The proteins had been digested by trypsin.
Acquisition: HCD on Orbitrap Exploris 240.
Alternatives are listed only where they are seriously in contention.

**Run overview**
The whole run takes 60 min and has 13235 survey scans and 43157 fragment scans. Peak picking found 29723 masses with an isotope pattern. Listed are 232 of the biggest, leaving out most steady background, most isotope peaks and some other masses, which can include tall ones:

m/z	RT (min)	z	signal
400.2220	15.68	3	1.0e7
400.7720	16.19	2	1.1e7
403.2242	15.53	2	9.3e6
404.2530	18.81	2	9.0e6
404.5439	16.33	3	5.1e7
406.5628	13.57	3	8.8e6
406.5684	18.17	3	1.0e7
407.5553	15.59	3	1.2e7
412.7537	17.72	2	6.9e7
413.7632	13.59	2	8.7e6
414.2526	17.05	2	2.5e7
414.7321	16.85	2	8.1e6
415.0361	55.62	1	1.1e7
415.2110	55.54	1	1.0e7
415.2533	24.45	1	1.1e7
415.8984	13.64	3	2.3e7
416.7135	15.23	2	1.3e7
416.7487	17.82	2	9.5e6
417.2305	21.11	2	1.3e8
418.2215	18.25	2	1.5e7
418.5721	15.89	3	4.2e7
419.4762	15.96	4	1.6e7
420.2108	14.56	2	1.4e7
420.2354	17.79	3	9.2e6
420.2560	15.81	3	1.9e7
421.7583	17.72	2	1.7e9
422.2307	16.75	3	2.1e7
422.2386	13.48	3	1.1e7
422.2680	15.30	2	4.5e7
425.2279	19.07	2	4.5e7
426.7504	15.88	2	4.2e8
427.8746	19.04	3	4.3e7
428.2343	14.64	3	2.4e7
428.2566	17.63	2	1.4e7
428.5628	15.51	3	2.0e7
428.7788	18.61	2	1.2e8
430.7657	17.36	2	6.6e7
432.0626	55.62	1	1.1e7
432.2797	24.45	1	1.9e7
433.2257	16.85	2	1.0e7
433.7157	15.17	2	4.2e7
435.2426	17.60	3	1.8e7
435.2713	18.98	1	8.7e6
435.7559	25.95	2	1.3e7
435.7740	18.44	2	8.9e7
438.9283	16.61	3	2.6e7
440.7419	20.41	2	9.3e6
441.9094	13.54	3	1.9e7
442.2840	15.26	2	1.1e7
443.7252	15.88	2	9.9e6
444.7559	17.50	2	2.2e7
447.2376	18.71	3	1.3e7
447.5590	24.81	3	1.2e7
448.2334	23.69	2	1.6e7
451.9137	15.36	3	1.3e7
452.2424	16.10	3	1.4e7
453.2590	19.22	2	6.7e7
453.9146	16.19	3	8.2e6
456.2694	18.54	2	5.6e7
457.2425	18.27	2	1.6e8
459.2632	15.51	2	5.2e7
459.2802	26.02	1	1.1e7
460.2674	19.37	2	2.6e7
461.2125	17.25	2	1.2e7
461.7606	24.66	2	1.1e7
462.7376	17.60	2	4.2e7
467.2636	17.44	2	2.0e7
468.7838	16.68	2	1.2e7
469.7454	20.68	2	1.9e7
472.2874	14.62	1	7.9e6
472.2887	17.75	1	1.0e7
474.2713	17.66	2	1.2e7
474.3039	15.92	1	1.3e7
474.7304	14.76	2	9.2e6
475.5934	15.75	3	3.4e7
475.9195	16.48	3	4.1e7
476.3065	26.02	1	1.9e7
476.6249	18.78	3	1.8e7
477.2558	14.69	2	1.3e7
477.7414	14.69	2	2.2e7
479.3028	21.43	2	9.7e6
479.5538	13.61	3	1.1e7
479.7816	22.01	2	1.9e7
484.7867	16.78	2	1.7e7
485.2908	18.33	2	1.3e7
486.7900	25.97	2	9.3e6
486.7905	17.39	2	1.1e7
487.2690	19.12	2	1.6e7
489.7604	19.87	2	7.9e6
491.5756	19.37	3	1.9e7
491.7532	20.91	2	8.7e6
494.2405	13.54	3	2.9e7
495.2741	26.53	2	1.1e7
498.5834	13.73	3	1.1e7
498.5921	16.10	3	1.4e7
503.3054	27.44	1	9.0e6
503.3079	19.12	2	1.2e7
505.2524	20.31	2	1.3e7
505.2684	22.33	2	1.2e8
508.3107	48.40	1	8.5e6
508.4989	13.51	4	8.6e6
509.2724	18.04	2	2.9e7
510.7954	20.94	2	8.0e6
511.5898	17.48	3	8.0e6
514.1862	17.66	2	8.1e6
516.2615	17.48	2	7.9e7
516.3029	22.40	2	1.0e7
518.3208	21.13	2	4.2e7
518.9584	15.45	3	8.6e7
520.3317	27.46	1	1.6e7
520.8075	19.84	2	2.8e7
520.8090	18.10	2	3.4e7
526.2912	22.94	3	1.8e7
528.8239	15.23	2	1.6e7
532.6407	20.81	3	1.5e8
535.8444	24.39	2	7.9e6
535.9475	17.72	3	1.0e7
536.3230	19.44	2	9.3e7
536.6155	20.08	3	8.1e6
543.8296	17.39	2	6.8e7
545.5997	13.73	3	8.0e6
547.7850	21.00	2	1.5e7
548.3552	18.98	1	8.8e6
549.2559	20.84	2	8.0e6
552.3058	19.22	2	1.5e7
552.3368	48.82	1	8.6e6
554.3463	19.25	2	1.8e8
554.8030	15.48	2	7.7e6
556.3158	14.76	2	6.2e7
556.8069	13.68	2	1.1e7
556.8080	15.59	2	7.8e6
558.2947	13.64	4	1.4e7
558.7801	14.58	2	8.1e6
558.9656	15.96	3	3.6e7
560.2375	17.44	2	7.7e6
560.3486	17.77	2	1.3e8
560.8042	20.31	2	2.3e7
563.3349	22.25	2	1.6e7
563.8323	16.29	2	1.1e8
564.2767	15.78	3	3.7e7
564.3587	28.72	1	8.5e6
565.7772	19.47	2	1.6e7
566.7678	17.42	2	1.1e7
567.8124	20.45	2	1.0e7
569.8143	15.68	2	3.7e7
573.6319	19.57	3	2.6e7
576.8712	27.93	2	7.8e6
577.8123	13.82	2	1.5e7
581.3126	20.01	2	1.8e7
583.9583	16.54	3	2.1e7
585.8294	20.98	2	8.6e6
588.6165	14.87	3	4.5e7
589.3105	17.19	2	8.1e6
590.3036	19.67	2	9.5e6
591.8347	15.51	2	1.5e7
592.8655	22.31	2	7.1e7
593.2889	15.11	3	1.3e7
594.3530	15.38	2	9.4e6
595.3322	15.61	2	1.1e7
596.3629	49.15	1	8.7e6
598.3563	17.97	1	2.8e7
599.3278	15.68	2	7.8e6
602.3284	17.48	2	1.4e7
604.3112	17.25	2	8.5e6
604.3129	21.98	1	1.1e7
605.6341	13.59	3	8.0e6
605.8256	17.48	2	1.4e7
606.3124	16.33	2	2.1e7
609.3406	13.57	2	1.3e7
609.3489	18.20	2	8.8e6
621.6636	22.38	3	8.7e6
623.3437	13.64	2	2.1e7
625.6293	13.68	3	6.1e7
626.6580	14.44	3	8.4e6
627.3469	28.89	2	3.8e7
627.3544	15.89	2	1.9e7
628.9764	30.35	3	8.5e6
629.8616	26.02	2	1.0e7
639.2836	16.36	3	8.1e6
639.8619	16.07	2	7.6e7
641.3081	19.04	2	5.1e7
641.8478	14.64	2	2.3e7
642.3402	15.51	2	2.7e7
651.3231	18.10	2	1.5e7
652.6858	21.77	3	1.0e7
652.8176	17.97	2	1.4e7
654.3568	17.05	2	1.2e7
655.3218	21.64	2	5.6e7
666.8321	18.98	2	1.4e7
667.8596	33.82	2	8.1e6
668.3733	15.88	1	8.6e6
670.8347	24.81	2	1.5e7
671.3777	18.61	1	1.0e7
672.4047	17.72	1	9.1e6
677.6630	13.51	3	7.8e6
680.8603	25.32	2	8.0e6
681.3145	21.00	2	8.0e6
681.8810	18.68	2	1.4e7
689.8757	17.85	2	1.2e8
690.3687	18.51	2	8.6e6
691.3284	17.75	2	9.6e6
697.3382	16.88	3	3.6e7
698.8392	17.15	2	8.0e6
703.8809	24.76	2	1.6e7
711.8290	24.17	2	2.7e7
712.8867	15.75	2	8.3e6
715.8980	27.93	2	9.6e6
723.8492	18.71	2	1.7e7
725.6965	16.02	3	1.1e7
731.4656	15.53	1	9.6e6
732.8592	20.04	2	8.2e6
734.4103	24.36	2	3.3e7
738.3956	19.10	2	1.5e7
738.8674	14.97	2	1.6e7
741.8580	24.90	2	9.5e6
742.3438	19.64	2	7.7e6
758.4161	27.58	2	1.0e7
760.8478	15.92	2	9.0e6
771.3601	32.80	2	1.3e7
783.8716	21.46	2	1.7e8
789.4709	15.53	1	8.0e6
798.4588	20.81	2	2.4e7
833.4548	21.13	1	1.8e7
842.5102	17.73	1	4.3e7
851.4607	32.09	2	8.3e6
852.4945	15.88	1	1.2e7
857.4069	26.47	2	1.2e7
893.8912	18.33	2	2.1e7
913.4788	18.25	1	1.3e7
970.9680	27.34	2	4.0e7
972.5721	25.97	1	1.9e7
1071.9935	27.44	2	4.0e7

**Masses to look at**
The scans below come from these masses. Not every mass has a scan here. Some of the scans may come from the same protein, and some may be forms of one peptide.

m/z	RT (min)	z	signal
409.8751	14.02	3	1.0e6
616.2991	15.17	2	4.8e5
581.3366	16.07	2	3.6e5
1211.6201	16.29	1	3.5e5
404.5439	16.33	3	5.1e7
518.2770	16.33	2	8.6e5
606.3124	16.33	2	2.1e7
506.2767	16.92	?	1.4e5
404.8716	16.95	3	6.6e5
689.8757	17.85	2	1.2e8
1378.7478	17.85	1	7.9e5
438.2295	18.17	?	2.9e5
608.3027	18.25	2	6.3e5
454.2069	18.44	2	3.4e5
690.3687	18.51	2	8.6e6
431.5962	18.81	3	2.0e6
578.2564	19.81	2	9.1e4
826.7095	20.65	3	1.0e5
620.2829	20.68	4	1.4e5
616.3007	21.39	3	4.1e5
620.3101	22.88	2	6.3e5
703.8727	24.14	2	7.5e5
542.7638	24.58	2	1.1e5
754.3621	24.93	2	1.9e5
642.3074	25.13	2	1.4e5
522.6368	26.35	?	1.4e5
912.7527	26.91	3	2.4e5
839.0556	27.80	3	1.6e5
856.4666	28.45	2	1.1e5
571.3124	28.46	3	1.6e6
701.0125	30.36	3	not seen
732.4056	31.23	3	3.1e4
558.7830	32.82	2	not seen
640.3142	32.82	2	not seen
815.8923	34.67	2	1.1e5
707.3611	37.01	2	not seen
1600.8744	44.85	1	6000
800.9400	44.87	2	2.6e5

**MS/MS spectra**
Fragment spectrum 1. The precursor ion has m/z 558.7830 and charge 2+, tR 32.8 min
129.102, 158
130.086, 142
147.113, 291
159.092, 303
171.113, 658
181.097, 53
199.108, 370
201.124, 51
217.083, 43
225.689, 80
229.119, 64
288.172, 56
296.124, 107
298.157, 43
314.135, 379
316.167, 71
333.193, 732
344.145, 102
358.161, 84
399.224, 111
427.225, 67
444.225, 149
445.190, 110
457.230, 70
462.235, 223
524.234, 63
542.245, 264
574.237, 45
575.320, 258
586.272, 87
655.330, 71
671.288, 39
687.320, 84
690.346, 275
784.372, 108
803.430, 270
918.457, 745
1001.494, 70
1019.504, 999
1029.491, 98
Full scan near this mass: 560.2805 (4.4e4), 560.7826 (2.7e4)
Fragment annotation: {"147.113": "y1 +K", "333.193": "y2 +W", "462.235": "y3 +E", "575.320": "y4 +I", "690.346": "y5 +D", "803.430": "y6 +I", "918.457": "y7 +D", "1019.504": "y8 +T", "199.108": "b2 +PT", "314.135": "b3 +D", "542.245": "b5 +ID", "655.330": "b6 +I", "784.372": "b7 +E", "129.102": "y1-18", "130.086": "y1-17", "316.167": "y2-17", "444.225": "y3-18", "1001.494": "y8-18", "181.097": "b2-18", "296.124": "b3-18", "524.234": "b5-18", "171.113": "a2", "201.124": "internal DI-28", "217.083": "internal TD", "229.119": "internal DI", "344.145": "internal DID", "358.161": "internal DIE", "445.190": "internal TDID", "457.230": "internal DIDI", "159.092": "imm(W)"}
Candidate: PTDIDIEWK
Reliability: 0.99
Other contenders: none found

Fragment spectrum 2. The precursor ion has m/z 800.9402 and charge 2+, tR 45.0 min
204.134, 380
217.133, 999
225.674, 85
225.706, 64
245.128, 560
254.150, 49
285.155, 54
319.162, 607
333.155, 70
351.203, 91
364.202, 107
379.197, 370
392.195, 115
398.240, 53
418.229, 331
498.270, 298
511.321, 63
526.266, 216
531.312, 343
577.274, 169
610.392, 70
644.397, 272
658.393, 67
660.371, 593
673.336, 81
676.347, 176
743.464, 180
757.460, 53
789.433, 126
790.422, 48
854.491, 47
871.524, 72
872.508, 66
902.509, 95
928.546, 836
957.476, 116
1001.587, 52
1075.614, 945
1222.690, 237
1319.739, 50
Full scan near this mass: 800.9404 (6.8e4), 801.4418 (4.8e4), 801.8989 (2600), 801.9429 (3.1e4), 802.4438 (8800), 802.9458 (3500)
Fragment annotation: {"204.134": "y2 +GK", "319.162": "y3 +D", "418.229": "y4 +V", "531.312": "y5 +L", "644.397": "y6 +L", "743.464": "y7 +V", "871.524": "y8 +Q", "928.546": "y9 +G", "1075.614": "y10 +F", "1222.690": "y11 +F", "1319.739": "y12 +P", "660.371": "y12^2+", "379.197": "b4", "526.266": "b5 +F", "673.336": "b6 +F", "957.476": "b9 +GQV", "854.491": "y8-17", "254.150": "a3", "351.203": "a4", "498.270": "a5", "217.133": "internal PF-28", "245.128": "internal PF", "285.155": "internal GQV", "333.155": "internal FGQ", "392.195": "internal PFF", "398.240": "internal GQVL", "577.274": "internal PFFGQ", "676.347": "internal PFFGQV"}
Candidate: (-17.03)-QGIPFFGQVLLVDGK
Reliability: 0.99
Other contenders: none found

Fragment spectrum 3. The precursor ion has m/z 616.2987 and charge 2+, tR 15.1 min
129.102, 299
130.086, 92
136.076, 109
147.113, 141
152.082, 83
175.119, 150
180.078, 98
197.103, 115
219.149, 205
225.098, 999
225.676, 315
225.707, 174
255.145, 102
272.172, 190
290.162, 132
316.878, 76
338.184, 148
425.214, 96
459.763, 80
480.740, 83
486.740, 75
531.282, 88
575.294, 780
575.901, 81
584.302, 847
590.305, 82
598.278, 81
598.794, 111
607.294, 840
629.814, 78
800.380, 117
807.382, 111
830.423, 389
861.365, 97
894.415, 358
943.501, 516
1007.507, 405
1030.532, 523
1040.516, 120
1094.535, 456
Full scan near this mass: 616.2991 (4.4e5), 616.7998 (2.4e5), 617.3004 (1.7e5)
Fragment annotation: {"175.119": "y1 +R", "272.172": "y2 +P", "807.382": "y7", "894.415": "y8 +S", "1007.507": "y9 +L", "1094.535": "y10 +S", "225.098": "b2 +HS", "338.184": "b3 +L", "425.214": "b4 +S", "861.365": "b8", "255.145": "y2-17", "830.423": "y8-64", "943.501": "y9-64", "1030.532": "y10-64", "197.103": "a2", "584.302": "p-64^2+", "607.294": "p-18^2+"}
Candidate: HSLSSM(+15.99)MAVPR
Reliability: 0.55
Other contenders: HSLSSMM(+15.99)AVPR - 0.45
Positional isomers that this scan does not fully resolve.

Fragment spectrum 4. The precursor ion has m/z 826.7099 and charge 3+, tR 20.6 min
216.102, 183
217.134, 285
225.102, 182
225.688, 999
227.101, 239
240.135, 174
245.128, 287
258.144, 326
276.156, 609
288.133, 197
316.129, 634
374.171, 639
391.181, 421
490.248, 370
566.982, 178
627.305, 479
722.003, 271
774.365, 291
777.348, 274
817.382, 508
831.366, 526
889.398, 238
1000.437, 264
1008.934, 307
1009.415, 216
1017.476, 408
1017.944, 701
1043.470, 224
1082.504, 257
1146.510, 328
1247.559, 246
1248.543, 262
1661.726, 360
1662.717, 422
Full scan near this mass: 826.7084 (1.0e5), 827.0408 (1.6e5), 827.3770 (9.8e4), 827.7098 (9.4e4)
Fragment annotation: {"276.156": "y2 +EK", "391.181": "y3 +D", "490.248": "y4 +V", "627.305": "y5 +H", "774.365": "y6 +F", "889.398": "y7 +D", "1017.476": "y8 +Q", "1146.510": "y9 +E", "1247.559": "y10 +T", "1661.726": "y14", "831.366": "y14^2+", "1017.944": "y17^2+ +PFE", "316.129": "b2 +WE", "817.382": "b6", "1043.470": "b8 +PE", "258.144": "y2-18", "1000.437": "y8-17", "1008.934": "y17-18^2+", "288.133": "a2", "217.134": "internal PF-28", "227.101": "internal EP", "245.128": "internal PF", "374.171": "internal PFE", "1662.717": "y14 13C"}
Candidate: WEKPFEPESTTEQDFHVDEK
Reliability: 0.99
Other contenders: none found

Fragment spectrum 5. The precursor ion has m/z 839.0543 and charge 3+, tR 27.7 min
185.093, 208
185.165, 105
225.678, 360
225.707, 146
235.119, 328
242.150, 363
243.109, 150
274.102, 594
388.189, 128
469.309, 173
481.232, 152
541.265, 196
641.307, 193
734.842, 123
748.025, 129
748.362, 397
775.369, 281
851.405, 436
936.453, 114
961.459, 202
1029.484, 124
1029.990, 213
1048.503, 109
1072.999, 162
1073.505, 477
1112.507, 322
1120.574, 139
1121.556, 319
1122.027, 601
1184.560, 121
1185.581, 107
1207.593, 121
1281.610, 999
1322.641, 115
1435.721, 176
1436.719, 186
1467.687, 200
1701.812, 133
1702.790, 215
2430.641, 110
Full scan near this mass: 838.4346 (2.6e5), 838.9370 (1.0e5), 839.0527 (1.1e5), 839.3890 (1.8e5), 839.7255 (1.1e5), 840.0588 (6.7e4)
Fragment annotation: {"1184.560": "y10", "1281.610": "y11 +P", "641.307": "y11^2+", "1467.687": "y12 +W", "1701.812": "y14 +PH", "851.405": "y14^2+", "936.453": "y16^2+ +GL", "1029.484": "y18^2+ +GE", "1072.999": "y19^2+ +S", "748.025": "y20^3+ +P", "274.102": "b3 +TGD", "775.369": "b15^2+", "1112.507": "y20-18^2+", "1029.990": "y18^2+ 13C"}
Candidate: TGDPSGEGLPHWPAFDQNEGYLK
Reliability: 0.90
Other contenders: none found

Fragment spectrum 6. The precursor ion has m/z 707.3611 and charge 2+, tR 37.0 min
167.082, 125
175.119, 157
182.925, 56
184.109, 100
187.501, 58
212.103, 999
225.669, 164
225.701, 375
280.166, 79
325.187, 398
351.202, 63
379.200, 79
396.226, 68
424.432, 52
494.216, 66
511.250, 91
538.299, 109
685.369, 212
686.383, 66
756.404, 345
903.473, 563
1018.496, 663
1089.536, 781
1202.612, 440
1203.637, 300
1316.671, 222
Fragment annotation: {"175.119": "y1 +R", "538.299": "y4 +SLY", "685.369": "y5 +F", "756.404": "y6 +A", "903.473": "y7 +F", "1018.496": "y8 +D", "1089.536": "y9 +A", "1202.612": "y10 +L", "1316.671": "y11 +N", "212.103": "b2 +PN", "325.187": "b3 +L", "396.226": "b4 +A", "511.250": "b5 +D", "379.200": "b4-17", "184.109": "a2"}
Candidate: PNLADFAFSLYR
Reliability: 0.99
Other contenders: none found

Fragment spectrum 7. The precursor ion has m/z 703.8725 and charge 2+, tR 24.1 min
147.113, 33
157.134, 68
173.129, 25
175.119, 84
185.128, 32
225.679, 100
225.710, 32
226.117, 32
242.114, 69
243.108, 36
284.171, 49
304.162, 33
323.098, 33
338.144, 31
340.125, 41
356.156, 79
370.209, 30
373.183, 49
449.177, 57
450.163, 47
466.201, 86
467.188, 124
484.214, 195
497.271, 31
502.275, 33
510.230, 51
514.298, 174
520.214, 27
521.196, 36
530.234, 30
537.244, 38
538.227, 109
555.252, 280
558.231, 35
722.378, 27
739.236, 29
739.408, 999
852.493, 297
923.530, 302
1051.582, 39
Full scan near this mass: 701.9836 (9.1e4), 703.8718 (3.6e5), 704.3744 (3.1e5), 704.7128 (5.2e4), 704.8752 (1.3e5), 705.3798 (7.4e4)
Fragment annotation: {"175.119": "y1 +R", "304.162": "y2 +E", "514.298": "y4 +PI", "739.408": "y6 +PQ", "370.209": "y6^2+", "852.493": "y7 +L", "923.530": "y8 +A", "1051.582": "y9 +Q", "242.114": "b2 +(+27.99)-VN", "356.156": "b3 +N", "484.214": "b4 +Q", "555.252": "b5 +A", "497.271": "y4-17", "722.378": "y6-17", "338.144": "b3-18", "466.201": "b4-18", "467.188": "b4-17", "537.244": "b5-18", "538.227": "b5-17", "157.134": "internal AL-28", "185.128": "internal AL", "226.117": "internal PQ", "243.108": "internal NQ"}
Candidate: (+27.99)-VNNQALPQPIER
Reliability: 0.80
Other contenders: none found

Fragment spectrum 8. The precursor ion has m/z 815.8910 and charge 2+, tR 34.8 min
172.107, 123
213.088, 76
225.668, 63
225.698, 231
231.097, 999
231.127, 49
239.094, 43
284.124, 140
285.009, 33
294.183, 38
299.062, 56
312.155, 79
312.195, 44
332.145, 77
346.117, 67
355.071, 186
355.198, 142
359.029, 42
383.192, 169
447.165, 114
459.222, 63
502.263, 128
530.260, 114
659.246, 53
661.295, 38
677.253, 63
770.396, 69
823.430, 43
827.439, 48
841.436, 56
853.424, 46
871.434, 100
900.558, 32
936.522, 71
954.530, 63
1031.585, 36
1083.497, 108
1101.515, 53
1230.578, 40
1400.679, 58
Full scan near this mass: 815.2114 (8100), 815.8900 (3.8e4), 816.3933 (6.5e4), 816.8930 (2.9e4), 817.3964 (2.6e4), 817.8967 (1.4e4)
Fragment annotation: {"231.097": "y2 +PD", "332.145": "y3 +T", "677.253": "y6 +C(+71.04)GN", "1101.515": "y10", "284.124": "b3 +APD", "383.192": "b4 +V", "530.260": "b5 +F", "841.436": "b8 +PLT", "954.530": "b9 +I", "1400.679": "b13", "213.088": "y2-18", "659.246": "y6-18", "1083.497": "y10-18", "1230.578": "y11-18", "823.430": "b8-18", "936.522": "b9-18", "355.198": "a4", "502.263": "a5", "312.155": "internal PDV", "346.117": "internal C(+71.04)GN", "447.165": "internal C(+71.04)GNT", "459.222": "internal PDVF"}
Candidate: APDVFPLTIC(+71.04)GNTPD
Reliability: 0.99
Other contenders: none found

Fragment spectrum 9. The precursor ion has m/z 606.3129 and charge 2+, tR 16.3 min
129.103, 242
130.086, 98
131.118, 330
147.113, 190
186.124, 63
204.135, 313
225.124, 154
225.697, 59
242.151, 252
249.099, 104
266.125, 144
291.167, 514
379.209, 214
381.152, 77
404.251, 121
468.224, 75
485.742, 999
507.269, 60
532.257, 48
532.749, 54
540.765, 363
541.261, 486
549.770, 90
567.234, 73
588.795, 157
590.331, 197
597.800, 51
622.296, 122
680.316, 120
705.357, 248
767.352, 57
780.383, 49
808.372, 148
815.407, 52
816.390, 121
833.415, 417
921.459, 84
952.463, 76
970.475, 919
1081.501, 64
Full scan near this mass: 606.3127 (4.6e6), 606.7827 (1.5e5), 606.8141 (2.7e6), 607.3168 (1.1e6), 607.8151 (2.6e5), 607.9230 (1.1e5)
Fragment annotation: {"147.113": "y1 +K", "204.135": "y2 +G", "291.167": "y3 +S", "404.251": "y4 +L", "590.331": "y5 +W", "705.357": "y6 +D", "833.415": "y7 +Q", "970.475": "y8 +H", "485.742": "y8^2+", "549.770": "y9^2+ +Q", "242.151": "b2 +IQ", "379.209": "b3 +H", "507.269": "b4 +Q", "622.296": "b5 +D", "808.372": "b6 +W", "921.459": "b7 +L", "129.103": "y1-18", "130.086": "y1-17", "186.124": "y2-18", "815.407": "y7-18", "816.390": "y7-17", "952.463": "y8-18", "1081.501": "y9-17", "540.765": "y9-18^2+", "541.261": "y9-17^2+", "225.124": "b2-17", "780.383": "a6", "597.800": "p-17^2+", "266.125": "internal QH", "381.152": "internal HQD", "567.234": "internal HQDW"}
Candidate: IQHQDWLSGK
Reliability: 0.99
Other contenders: none found

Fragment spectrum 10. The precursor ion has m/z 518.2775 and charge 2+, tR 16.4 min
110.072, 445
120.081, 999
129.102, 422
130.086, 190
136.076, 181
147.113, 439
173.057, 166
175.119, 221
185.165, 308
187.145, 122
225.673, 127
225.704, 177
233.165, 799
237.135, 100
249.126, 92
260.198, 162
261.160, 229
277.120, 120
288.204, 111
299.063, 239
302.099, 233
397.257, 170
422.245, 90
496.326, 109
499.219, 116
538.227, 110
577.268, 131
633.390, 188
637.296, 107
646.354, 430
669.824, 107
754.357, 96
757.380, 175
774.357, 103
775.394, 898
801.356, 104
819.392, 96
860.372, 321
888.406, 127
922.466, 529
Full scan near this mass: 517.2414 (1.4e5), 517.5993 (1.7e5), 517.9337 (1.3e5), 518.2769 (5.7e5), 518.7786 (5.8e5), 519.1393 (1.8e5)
Fragment annotation: {"147.113": "y1 +K", "260.198": "y2 +I", "646.354": "y6", "775.394": "y7 +E", "922.466": "y8 +F", "261.160": "b2 +IF", "129.102": "y1-18", "130.086": "y1-17", "757.380": "y7-18", "233.165": "a2", "249.126": "internal FE-28", "277.120": "internal FE", "120.081": "imm(F)"}
Candidate: IFEGNTNIK
Reliability: 0.99
Other contenders: none found

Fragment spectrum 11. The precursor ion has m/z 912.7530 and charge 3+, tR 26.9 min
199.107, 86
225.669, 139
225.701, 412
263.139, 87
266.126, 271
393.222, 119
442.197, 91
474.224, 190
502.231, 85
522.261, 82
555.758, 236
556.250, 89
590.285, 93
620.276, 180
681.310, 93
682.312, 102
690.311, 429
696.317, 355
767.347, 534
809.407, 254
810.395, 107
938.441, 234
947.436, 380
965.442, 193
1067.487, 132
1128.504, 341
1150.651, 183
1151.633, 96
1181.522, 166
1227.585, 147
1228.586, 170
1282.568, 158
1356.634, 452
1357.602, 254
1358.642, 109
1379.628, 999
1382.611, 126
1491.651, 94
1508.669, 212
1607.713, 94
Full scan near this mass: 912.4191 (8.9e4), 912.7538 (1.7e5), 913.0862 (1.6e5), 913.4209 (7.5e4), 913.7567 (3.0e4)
Fragment annotation: {"393.222": "y3 +AFR", "522.261": "y4 +E", "696.317": "y5 +C(+71.04)", "809.407": "y6 +I", "938.441": "y7 +E", "1067.487": "y8 +E", "1181.522": "y9 +N", "1282.568": "y10 +T", "1379.628": "y11 +P", "690.311": "y11^2+", "1508.669": "y12 +E", "1607.713": "y13 +V", "266.126": "b2 +HQ", "620.276": "b5 +PQE", "767.347": "b6 +F", "965.442": "b8 +PT", "1128.504": "b9 +Y", "1227.585": "b10 +V", "1356.634": "b11 +E", "681.310": "y11-18^2+", "1491.651": "y12-17", "947.436": "b8-18", "474.224": "b8-18^2+", "555.758": "b9-18^2+", "556.250": "b9-17^2+", "199.107": "internal PT", "263.139": "internal YV", "502.231": "internal PQEF", "590.285": "internal PTYVE", "1228.586": "b10 13C"}
Candidate: HQPQEFPTYVEPTNEEIC(+71.04)EAFR isolated at M+1
Reliability: 0.99
Other contenders: none found

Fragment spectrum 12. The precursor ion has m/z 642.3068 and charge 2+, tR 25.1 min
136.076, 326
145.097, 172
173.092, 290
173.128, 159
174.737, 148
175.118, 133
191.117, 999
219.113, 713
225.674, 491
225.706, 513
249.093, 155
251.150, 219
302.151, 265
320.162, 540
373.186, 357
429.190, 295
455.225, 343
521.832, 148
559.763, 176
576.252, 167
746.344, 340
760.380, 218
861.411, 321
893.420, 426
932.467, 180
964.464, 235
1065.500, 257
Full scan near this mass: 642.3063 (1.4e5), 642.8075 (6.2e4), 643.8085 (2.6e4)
Fragment annotation: {"455.225": "y4", "746.344": "y6 +YQ", "893.420": "y7 +F", "964.464": "y8 +A", "1065.500": "y9 +T", "219.113": "b2 +FA", "320.162": "b3 +T", "559.763": "y10-18^2+", "302.151": "b3-18", "373.186": "b4-18", "191.117": "a2", "145.097": "internal AT-28", "173.092": "internal AT", "251.150": "internal HL", "429.190": "internal YQH", "136.076": "imm(Y)"}
Candidate: FATAFYQHLAD
Reliability: 0.99
Other contenders: none found

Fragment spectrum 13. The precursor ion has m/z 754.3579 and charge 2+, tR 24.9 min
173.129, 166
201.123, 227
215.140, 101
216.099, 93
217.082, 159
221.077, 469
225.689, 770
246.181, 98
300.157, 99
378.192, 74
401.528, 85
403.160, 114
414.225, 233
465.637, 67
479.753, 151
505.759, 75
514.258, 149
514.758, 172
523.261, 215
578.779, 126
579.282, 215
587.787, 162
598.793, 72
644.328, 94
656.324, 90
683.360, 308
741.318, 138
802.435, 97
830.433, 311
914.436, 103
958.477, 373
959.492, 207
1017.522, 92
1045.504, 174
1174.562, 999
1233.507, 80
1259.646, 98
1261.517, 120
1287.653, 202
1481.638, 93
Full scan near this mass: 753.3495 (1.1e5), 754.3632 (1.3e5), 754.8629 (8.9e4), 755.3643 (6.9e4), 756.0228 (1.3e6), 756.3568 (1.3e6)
Fragment annotation: {"221.077": "y2 +SD", "414.225": "b3 +AWR", "683.360": "b6 +PTA", "830.433": "b7 +F", "958.477": "b8 +Q", "479.753": "b8^2+", "1045.504": "b9 +S", "523.261": "b9^2+", "1174.562": "b10 +E", "587.787": "b10^2+", "1287.653": "b11 +L", "644.328": "b11^2+", "514.258": "b9-18^2+", "514.758": "b9-17^2+", "578.779": "b10-18^2+", "579.282": "b10-17^2+", "802.435": "a7", "1017.522": "a9", "1259.646": "a11", "173.129": "internal LS-28", "201.123": "internal LS", "216.099": "internal QS", "217.082": "internal SE"}
Candidate: AWRPTAFQSELSD
Reliability: 0.99
Other contenders: none found

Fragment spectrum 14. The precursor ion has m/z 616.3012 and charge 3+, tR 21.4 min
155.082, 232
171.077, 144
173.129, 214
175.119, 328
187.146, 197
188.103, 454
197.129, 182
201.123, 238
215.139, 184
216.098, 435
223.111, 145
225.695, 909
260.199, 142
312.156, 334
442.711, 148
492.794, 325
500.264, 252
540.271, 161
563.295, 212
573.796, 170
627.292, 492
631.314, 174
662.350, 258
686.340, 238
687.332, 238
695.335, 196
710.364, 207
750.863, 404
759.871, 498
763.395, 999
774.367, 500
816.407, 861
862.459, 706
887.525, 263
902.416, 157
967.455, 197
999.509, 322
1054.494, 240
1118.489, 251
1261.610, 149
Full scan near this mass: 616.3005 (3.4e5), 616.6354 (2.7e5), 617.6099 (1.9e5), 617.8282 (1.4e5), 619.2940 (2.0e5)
Fragment annotation: {"175.119": "y1 +R", "662.350": "y6", "763.395": "y7 +T", "862.459": "y8 +V", "999.509": "y9 +H", "500.264": "y9^2+", "573.796": "y10^2+ +F", "1261.610": "y11 +D", "631.314": "y11^2+", "695.335": "y12^2+ +Q", "759.871": "y13^2+ +E", "816.407": "y14^2+ +L", "216.098": "b2 +NT", "686.340": "y12-18^2+", "750.863": "y13-18^2+", "312.156": "b3-17", "188.103": "a2", "173.129": "internal VT-28", "187.146": "internal TL-28", "197.129": "internal TL-18", "201.123": "internal VT", "215.139": "internal TL"}
Candidate: NTLEQDFHVTSETAVR
Reliability: 0.99
Other contenders: none found

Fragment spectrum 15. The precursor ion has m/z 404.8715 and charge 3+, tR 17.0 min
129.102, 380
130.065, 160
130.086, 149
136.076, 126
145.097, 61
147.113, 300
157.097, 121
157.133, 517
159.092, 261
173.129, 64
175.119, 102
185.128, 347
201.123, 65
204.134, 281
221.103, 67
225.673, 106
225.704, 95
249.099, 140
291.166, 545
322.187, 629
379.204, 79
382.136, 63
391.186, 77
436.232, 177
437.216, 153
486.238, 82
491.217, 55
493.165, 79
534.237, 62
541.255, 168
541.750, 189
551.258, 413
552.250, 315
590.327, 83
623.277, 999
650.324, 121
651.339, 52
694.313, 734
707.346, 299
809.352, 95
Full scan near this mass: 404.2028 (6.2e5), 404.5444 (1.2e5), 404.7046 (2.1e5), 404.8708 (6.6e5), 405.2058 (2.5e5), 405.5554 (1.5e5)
Against scan 9, this peptide measures about 0.98 Da heavier. Shared peaks include scan 9's b3, y1, y2, y3 and y5. Shifted by that mass, divided by the ion's charge: that scan's b5 to 623.277, b6 to 809.352, y8^2+ to 486.238.
Fragment annotation: {"147.113": "y1 +K", "204.134": "y2 +G", "291.166": "y3 +S", "590.327": "y5 +WL", "486.238": "y8^2+ +HQ(+0.98)D", "379.204": "b3 +IQH", "623.277": "b5 +Q(+0.98)D", "809.352": "b6 +W", "129.102": "y1-18", "130.086": "y1-17", "541.255": "y9-18^2+", "541.750": "y9-17^2+", "491.217": "b4-17", "382.136": "internal HQ(+0.98)D", "159.092": "imm(W)"}
Candidate: IQHQ(+0.98)DWLSGK
Reliability: 0.90
Other contenders: IQ(+0.98)HQDWLSGK - 0.05
Positional isomers that this scan does not fully resolve.

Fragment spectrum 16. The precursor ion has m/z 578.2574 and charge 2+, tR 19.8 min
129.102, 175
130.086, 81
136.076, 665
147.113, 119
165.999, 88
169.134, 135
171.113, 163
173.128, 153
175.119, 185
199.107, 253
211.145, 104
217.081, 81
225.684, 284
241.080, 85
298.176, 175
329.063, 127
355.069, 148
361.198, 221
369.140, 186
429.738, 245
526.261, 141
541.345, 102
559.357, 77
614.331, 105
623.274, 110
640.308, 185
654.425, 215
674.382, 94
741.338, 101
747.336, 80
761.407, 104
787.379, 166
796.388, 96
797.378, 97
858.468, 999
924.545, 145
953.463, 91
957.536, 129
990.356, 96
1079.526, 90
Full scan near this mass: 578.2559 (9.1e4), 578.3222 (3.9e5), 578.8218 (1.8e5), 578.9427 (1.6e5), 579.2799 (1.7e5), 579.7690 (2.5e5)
Fragment annotation: {"175.119": "y1 +R", "526.261": "y4 +STY", "640.308": "y5 +N", "787.379": "y6 +F", "241.080": "b2 +(-17.03)-QE", "369.140": "b3 +Q", "623.274": "y5-17", "136.076": "imm(Y)"}
Candidate: (-17.03)-QEQFNSTYR
Reliability: 0.99
Other contenders: none found
Probable co-eluting peptide: TPVPSDIAISR/2 at m/z 578.32, with b2 199.107, b3 298.176, y5 559.357, y6 674.382, y8 858.468, y9 957.536

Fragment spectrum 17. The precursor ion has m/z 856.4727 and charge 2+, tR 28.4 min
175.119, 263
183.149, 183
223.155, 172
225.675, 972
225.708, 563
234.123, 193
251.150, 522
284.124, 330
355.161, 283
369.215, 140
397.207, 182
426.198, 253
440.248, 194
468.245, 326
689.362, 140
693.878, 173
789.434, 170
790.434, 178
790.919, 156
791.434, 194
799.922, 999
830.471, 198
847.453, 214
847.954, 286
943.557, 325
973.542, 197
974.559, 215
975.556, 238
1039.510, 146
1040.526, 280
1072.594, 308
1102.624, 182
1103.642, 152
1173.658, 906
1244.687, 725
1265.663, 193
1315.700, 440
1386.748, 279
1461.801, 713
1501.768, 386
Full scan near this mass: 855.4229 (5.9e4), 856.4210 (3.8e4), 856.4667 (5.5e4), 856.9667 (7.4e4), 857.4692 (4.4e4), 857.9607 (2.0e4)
Fragment annotation: {"175.119": "y1 +R", "830.471": "y7", "943.557": "y8 +L", "1072.594": "y9 +E", "1173.658": "y10 +T", "1244.687": "y11 +A", "1315.700": "y12 +A", "1386.748": "y13 +A", "693.878": "y13^2+", "1501.768": "y14 +D", "799.922": "y15^2+ +P", "397.207": "b4", "468.245": "b5 +A", "790.919": "y15-18^2+", "183.149": "a2", "369.215": "a4", "440.248": "a5", "847.453": "p-18^2+", "847.954": "p-17^2+", "284.124": "internal PDA", "355.161": "internal PDAA", "426.198": "internal PDAAA"}
Candidate: LPDAAATELEELVGKR
Reliability: 0.90
Other contenders: none found

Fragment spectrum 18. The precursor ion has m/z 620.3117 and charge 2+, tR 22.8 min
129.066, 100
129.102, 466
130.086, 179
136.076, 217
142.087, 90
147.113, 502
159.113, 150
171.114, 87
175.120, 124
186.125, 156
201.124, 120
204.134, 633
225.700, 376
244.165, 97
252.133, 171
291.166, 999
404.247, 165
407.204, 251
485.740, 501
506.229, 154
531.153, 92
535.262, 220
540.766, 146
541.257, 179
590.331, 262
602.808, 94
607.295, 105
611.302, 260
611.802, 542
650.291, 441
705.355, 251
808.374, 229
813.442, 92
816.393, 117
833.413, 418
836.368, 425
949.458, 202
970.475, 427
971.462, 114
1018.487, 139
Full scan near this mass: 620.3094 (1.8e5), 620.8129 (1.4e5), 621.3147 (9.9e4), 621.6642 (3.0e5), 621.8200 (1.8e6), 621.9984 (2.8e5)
Against scan 9, the neutral mass is about 28.00 Da heavier. The peaks in common include scan 9's y2, y3, y4, y5, y6, y7, y8 and y8^2+. Shifted by that mass: scan 9's b3 to 407.204, b4 to 535.262, b5 to 650.291, b6 to 836.368, b7 to 949.458.
Fragment annotation: {"147.113": "y1 +K", "204.134": "y2 +G", "291.166": "y3 +S", "404.247": "y4 +L", "590.331": "y5 +W", "705.355": "y6 +D", "833.413": "y7 +Q", "970.475": "y8 +H", "485.740": "y8^2+", "142.087": "b1 +(+27.99)-I", "407.204": "b3 +QH", "535.262": "b4 +Q", "650.291": "b5 +D", "836.368": "b6 +W", "949.458": "b7 +L", "129.102": "y1-18", "130.086": "y1-17", "186.125": "y2-18", "816.393": "y7-17", "540.766": "y9-18^2+", "541.257": "y9-17^2+", "252.133": "b2-18", "808.374": "a6", "611.302": "p-18^2+", "611.802": "p-17^2+", "201.124": "internal LS"}
Candidate: (+27.99)-IQHQDWLSGK
Reliability: 0.85
Other contenders: none found

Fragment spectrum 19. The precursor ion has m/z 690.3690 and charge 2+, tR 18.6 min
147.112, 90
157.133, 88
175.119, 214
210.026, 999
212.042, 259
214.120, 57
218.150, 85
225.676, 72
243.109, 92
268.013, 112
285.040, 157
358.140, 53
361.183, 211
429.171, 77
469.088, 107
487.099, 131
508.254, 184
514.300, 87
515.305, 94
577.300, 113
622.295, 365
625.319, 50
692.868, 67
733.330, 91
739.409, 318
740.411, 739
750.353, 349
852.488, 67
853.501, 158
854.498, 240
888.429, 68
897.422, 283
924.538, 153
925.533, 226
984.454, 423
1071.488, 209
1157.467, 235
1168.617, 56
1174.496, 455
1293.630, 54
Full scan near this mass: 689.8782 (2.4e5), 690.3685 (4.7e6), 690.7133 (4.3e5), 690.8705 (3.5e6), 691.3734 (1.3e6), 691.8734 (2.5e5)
Fragment annotation: {"175.119": "y1 +R", "514.300": "y4 +PIE", "739.409": "y6 +PQ", "852.488": "y7 +L", "214.120": "b2 +VN"}
Candidate: VNN(+0.98)QALPQPIER
Reliability: 0.50
Other contenders: VNNQ(+0.98)ALPQPIER - 0.10; VN(+0.98)NQALPQPIER - 0.05
Positional isomers that this scan does not fully resolve.

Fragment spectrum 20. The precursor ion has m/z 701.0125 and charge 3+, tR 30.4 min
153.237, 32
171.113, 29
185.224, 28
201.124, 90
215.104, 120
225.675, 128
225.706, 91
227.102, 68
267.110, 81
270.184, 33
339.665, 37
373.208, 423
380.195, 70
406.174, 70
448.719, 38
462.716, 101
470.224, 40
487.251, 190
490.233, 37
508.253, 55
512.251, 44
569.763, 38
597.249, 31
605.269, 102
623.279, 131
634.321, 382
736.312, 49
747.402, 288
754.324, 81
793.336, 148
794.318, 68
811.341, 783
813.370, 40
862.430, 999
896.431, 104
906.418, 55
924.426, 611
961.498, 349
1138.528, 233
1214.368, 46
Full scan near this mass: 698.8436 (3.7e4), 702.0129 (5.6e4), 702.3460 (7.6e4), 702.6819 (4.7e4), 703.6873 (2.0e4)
Fragment annotation: {"267.110": "b2 +EH", "380.195": "b3 +L", "508.253": "b4 +Q", "623.279": "b5 +D", "754.324": "b6 +M", "811.341": "b7 +G", "406.174": "b7^2+", "924.426": "b8 +L", "462.716": "b8^2+", "512.251": "b9^2+ +V", "1138.528": "b10 +D", "569.763": "b10^2+", "605.269": "b5-18", "736.312": "b6-18", "793.336": "b7-18", "794.318": "b7-17", "906.418": "b8-18", "896.431": "a8", "171.113": "internal GL", "215.104": "internal VD", "227.102": "internal PE", "270.184": "internal GLV", "470.224": "internal N(+0.98)PEK"}
Candidate: EHLQDMGLVDLFN(+0.98)PEKSK
Reliability: 0.80
Other contenders: EHLQDMGLVDLFNPEKSK isolated at M+1 - 0.10
Either deamidation, or the instrument picked a heavier isotope.

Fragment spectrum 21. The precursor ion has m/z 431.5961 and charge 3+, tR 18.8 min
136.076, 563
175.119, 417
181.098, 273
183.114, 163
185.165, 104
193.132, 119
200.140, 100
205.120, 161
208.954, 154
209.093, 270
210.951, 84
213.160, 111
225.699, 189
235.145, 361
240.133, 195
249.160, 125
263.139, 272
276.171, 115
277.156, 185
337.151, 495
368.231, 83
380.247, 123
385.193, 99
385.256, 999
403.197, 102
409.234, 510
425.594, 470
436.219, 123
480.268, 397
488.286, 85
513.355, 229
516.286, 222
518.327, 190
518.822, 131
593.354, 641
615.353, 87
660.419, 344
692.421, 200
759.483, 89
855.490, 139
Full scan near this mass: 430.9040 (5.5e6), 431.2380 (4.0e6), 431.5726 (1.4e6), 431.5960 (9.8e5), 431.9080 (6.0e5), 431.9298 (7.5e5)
Fragment annotation: {"175.119": "y1 +R", "385.256": "y3 +PL", "193.132": "y3^2+", "513.355": "y4 +K", "660.419": "y5 +F", "759.483": "y6 +V", "380.247": "y6^2+", "518.327": "y8^2+ +YL", "368.231": "y3-17", "240.133": "b2-18", "403.197": "b3-18", "516.286": "b4-18", "615.353": "b5-18", "425.594": "p-18^3+", "185.165": "internal LV-28", "213.160": "internal LV", "249.160": "internal YL-28", "276.171": "internal FK", "277.156": "internal YL", "136.076": "imm(Y)"}
Candidate: EKYLVFKPLR
Reliability: 0.99
Other contenders: none found

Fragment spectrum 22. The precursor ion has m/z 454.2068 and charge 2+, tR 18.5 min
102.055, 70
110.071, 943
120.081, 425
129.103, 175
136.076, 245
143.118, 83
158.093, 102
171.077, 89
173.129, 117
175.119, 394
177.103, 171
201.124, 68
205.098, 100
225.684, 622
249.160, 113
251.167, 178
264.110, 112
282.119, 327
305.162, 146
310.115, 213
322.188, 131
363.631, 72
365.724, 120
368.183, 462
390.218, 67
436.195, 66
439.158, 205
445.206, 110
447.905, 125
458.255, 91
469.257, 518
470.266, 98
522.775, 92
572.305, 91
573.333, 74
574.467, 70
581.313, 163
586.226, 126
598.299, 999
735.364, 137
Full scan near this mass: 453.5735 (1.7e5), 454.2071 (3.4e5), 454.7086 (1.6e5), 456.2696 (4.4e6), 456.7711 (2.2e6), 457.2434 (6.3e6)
Fragment annotation: {"175.119": "y1 +R", "322.188": "y2 +F", "469.257": "y3 +F", "598.299": "y4 +E", "735.364": "y5 +H", "368.183": "y5^2+", "310.115": "b3 +(+27.99)-GSH", "439.158": "b4 +E", "586.226": "b5 +F", "158.093": "y1-17", "305.162": "y2-17", "282.119": "a3", "445.206": "p-18^2+", "102.055": "imm(E)", "110.071": "imm(H)", "120.081": "imm(F)"}
Candidate: (+27.99)-GSHEFFR
Reliability: 0.90
Other contenders: none found

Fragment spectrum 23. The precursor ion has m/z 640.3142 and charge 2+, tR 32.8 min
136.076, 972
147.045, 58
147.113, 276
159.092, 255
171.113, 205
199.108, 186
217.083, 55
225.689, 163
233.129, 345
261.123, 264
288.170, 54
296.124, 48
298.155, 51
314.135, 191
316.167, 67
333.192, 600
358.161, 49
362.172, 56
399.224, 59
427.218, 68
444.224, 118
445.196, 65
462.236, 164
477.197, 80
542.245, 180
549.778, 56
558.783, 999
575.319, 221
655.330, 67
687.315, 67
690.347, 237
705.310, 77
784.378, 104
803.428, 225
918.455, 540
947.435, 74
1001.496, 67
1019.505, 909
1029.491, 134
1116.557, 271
Against scan 1, this peptide measures about 163.06 Da heavier. Recurring here: that scan's y1, y2, y3, y4, y5, y6, y7 and y8. Moved by the same mass: that scan's b2 to 362.172 (b3 here), b3 to 477.197 (b4 here), b5 to 705.310 (b6 here), b7 to 947.435 (b8 here).
Fragment annotation: {"147.113": "y1 +K", "333.192": "y2 +W", "462.236": "y3 +E", "575.319": "y4 +I", "690.347": "y5 +D", "803.428": "y6 +I", "918.455": "y7 +D", "1019.505": "y8 +T", "1116.557": "y9 +P", "558.783": "y9^2+", "261.123": "b2 +YP", "362.172": "b3 +T", "477.197": "b4 +D", "705.310": "b6 +ID", "947.435": "b8 +IE", "316.167": "y2-17", "444.224": "y3-18", "1001.496": "y8-18", "549.778": "y9-18^2+", "233.129": "a2", "171.113": "internal PT-28", "199.108": "internal PT", "217.083": "internal TD", "296.124": "internal PTD-18", "314.135": "internal PTD", "358.161": "internal DIE", "427.218": "internal PTDI", "445.196": "internal TDID", "542.245": "internal PTDID", "655.330": "internal PTDIDI", "136.076": "imm(Y)", "159.092": "imm(W)"}
Candidate: YPTDIDIEWK
Reliability: 0.99
Other contenders: none found

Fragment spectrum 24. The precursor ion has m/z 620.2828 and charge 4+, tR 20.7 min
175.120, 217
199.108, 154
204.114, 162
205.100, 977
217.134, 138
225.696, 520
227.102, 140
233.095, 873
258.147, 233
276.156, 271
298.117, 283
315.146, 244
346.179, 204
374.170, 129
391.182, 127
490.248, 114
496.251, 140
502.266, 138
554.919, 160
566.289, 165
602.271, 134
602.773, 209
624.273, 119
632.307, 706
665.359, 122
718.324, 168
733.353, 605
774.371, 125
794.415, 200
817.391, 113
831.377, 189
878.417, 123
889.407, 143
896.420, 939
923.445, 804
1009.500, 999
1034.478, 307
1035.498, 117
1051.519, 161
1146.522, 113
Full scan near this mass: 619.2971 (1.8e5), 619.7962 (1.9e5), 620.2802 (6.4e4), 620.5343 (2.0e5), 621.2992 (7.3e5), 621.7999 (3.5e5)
Same neutral mass as scan 4, in a different charge state and at about the same time. Recurring here: scan 4's b6, y2, y3, y4, y6, y7, y9 and y14^2+.
Fragment annotation: {"276.156": "y2 +EK", "391.182": "y3 +D", "490.248": "y4 +V", "774.371": "y6 +FH", "889.407": "y7 +D", "1146.522": "y9 +EQ", "624.273": "y10^2+ +T", "718.324": "y12^2+ +ST", "831.377": "y14^2+ +PE", "817.391": "b6", "258.147": "y2-18", "298.117": "b2-18", "896.420": "b7-18", "374.170": "internal PFE", "502.266": "internal EKPF"}
Candidate: WEKPFEPESTTEQDFHVDEK
Reliability: 0.90
Other contenders: none found

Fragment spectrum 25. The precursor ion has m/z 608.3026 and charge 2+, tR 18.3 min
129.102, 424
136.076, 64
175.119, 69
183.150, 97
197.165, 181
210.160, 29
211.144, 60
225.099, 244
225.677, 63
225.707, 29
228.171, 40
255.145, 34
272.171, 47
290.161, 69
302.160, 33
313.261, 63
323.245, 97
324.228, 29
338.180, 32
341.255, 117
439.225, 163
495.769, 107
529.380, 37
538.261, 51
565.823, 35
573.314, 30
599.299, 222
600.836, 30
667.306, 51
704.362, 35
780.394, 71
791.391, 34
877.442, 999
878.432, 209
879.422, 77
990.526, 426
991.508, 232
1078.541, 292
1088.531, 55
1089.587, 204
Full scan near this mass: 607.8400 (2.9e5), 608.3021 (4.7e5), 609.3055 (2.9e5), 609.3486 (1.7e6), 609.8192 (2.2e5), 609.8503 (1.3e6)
Fragment annotation: {"175.119": "y1 +R", "272.171": "y2 +P", "573.314": "y5 +MAV", "704.362": "y6 +M", "791.391": "y7 +S", "878.432": "y8 +S", "991.508": "y9 +L", "1078.541": "y10 +S", "225.099": "b2 +HS", "338.180": "b3 +L", "255.145": "y2-17", "599.299": "p-18^2+"}
Candidate: HSLSSMMAVPR
Reliability: 0.99
Other contenders: none found

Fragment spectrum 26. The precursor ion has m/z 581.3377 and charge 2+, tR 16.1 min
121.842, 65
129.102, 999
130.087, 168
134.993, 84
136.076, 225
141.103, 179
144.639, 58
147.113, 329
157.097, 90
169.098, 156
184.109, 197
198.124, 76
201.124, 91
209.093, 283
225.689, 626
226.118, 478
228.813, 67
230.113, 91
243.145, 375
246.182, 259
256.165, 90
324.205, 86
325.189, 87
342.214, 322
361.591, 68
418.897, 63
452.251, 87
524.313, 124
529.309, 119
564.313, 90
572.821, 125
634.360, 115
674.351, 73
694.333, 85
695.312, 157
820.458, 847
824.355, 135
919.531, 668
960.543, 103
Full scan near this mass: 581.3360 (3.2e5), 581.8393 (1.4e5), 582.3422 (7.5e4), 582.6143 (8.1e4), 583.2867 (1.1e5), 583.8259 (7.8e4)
Fragment annotation: {"147.113": "y1 +K", "246.182": "y2 +V", "634.360": "y5 +TC(+71.04)L", "820.458": "y7 +SV", "919.531": "y8 +V", "524.313": "y9^2+ +K", "243.145": "b2 +NK", "342.214": "b3 +V", "129.102": "y1-18", "130.087": "y1-17", "226.118": "b2-17", "324.205": "b3-18", "325.189": "b3-17", "572.821": "p-17^2+", "201.124": "internal VT"}
Candidate: NKVSVTC(+71.04)LVK
Reliability: 0.99
Other contenders: none found

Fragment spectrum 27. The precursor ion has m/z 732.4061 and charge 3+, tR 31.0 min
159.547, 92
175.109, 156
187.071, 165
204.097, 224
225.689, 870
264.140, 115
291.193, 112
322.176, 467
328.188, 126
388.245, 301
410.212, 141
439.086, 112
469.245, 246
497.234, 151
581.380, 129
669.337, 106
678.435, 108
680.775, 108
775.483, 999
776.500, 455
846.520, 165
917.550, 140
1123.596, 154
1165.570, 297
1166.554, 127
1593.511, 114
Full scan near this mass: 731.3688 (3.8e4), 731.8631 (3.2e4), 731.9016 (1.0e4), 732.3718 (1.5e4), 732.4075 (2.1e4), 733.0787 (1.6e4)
Fragment annotation: {"581.380": "y5", "291.193": "y5^2+", "678.435": "y6 +P", "775.483": "y7 +P", "388.245": "y7^2+", "846.520": "y8 +A", "917.550": "y9 +A", "497.234": "b6", "1165.570": "b12"}
Candidate: PSGPSAPVTIEELAAPPPPVLR
Reliability: 0.90
Other contenders: none found

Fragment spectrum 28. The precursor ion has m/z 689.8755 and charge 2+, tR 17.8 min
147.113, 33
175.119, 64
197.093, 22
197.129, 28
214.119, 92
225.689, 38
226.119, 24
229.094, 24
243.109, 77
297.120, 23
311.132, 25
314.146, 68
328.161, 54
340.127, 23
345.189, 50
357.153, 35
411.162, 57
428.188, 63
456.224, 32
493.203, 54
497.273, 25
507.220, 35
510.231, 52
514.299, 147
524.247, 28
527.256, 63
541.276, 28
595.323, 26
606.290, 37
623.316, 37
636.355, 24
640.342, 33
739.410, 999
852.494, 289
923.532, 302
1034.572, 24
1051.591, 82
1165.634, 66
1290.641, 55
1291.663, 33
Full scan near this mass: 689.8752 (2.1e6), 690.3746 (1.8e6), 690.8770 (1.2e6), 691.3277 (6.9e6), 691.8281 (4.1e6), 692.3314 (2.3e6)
Fragment annotation: {"175.119": "y1 +R", "514.299": "y4 +PIE", "739.410": "y6 +PQ", "852.494": "y7 +L", "923.532": "y8 +A", "1051.591": "y9 +Q", "1165.634": "y10 +N", "214.119": "b2 +VN", "328.161": "b3 +N", "456.224": "b4 +Q", "527.256": "b5 +A", "640.342": "b6 +L", "497.273": "y4-17", "1034.572": "y9-17", "197.093": "b2-17", "311.132": "b3-17", "510.231": "b5-17", "623.316": "b6-17", "226.119": "internal PQ", "229.094": "internal NN", "243.109": "internal NQ", "314.146": "internal NQA", "357.153": "internal NNQ", "428.188": "internal NNQA"}
Candidate: VNNQALPQPIER
Reliability: 0.99
Other contenders: none found

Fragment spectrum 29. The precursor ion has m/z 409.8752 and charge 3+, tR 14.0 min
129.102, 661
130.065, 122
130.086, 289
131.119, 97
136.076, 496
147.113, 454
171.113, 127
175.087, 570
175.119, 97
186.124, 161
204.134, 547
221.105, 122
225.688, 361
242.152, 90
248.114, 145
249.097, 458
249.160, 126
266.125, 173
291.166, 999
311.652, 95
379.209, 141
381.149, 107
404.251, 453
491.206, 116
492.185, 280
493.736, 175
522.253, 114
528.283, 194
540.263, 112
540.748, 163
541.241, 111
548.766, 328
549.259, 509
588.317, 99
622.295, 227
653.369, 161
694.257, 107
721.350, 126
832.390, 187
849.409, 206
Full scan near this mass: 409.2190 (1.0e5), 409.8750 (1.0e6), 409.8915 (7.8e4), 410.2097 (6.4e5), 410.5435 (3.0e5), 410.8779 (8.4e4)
Against scan 9, the neutral mass is about 15.99 Da heavier. The peaks in common include that scan's b2, b3, b5, y1, y2, y3 and y4. Moved by the same mass, divided by the ion's charge: scan 9's y6 to 721.350, y7 to 849.409, y8^2+ to 493.736.
Fragment annotation: {"147.113": "y1 +K", "204.134": "y2 +G", "291.166": "y3 +S", "404.251": "y4 +L", "721.350": "y6 +DW(+15.99)", "849.409": "y7 +Q", "493.736": "y8^2+ +H", "242.152": "b2 +IQ", "379.209": "b3 +H", "622.295": "b5 +QD", "311.652": "b5^2+", "129.102": "y1-18", "130.086": "y1-17", "186.124": "y2-18", "588.317": "y5-18", "832.390": "y7-17", "548.766": "y9-18^2+", "549.259": "y9-17^2+", "266.125": "internal QH", "381.149": "internal HQD"}
Candidate: IQHQDW(+15.99)LSGK
Reliability: 0.90
Other contenders: none found

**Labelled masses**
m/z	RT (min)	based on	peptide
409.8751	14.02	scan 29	IQHQDW(+15.99)LSGK
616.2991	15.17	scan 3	HSLSSM(+15.99)MAVPR (site uncertain)
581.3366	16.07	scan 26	NKVSVTC(+71.04)LVK
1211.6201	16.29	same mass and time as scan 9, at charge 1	IQHQDWLSGK
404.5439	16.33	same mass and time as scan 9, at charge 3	IQHQDWLSGK
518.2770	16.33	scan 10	IFEGNTNIK
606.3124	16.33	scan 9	IQHQDWLSGK
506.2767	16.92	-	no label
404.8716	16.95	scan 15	IQHQ(+0.98)DWLSGK (site uncertain)
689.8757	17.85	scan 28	VNNQALPQPIER
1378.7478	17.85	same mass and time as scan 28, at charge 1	VNNQALPQPIER
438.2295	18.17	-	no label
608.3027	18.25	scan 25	HSLSSMMAVPR
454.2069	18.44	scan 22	(+27.99)-GSHEFFR
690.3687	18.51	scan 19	VNN(+0.98)QALPQPIER (only a guess)
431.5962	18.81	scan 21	EKYLVFKPLR
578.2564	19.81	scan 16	(-17.03)-QEQFNSTYR
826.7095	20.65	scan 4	WEKPFEPESTTEQDFHVDEK
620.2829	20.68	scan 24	WEKPFEPESTTEQDFHVDEK
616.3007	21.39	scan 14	NTLEQDFHVTSETAVR
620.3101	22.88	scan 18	(+27.99)-IQHQDWLSGK
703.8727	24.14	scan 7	(+27.99)-VNNQALPQPIER (uncertain)
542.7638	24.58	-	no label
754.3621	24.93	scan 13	AWRPTAFQSELSD
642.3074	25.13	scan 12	FATAFYQHLAD
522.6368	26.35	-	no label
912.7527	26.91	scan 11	HQPQEFPTYVEPTNEEIC(+71.04)EAFR isolated at M+1
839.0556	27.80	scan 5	TGDPSGEGLPHWPAFDQNEGYLK
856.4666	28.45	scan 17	LPDAAATELEELVGKR
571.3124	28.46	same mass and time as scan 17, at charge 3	LPDAAATELEELVGKR
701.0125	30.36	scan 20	EHLQDMGLVDLFN(+0.98)PEKSK (uncertain)
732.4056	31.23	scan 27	PSGPSAPVTIEELAAPPPPVLR
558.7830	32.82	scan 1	PTDIDIEWK
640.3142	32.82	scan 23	YPTDIDIEWK
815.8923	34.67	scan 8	APDVFPLTIC(+71.04)GNTPD
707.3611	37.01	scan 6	PNLADFAFSLYR
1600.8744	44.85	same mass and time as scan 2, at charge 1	(-17.03)-QGIPFFGQVLLVDGK
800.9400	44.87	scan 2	(-17.03)-QGIPFFGQVLLVDGK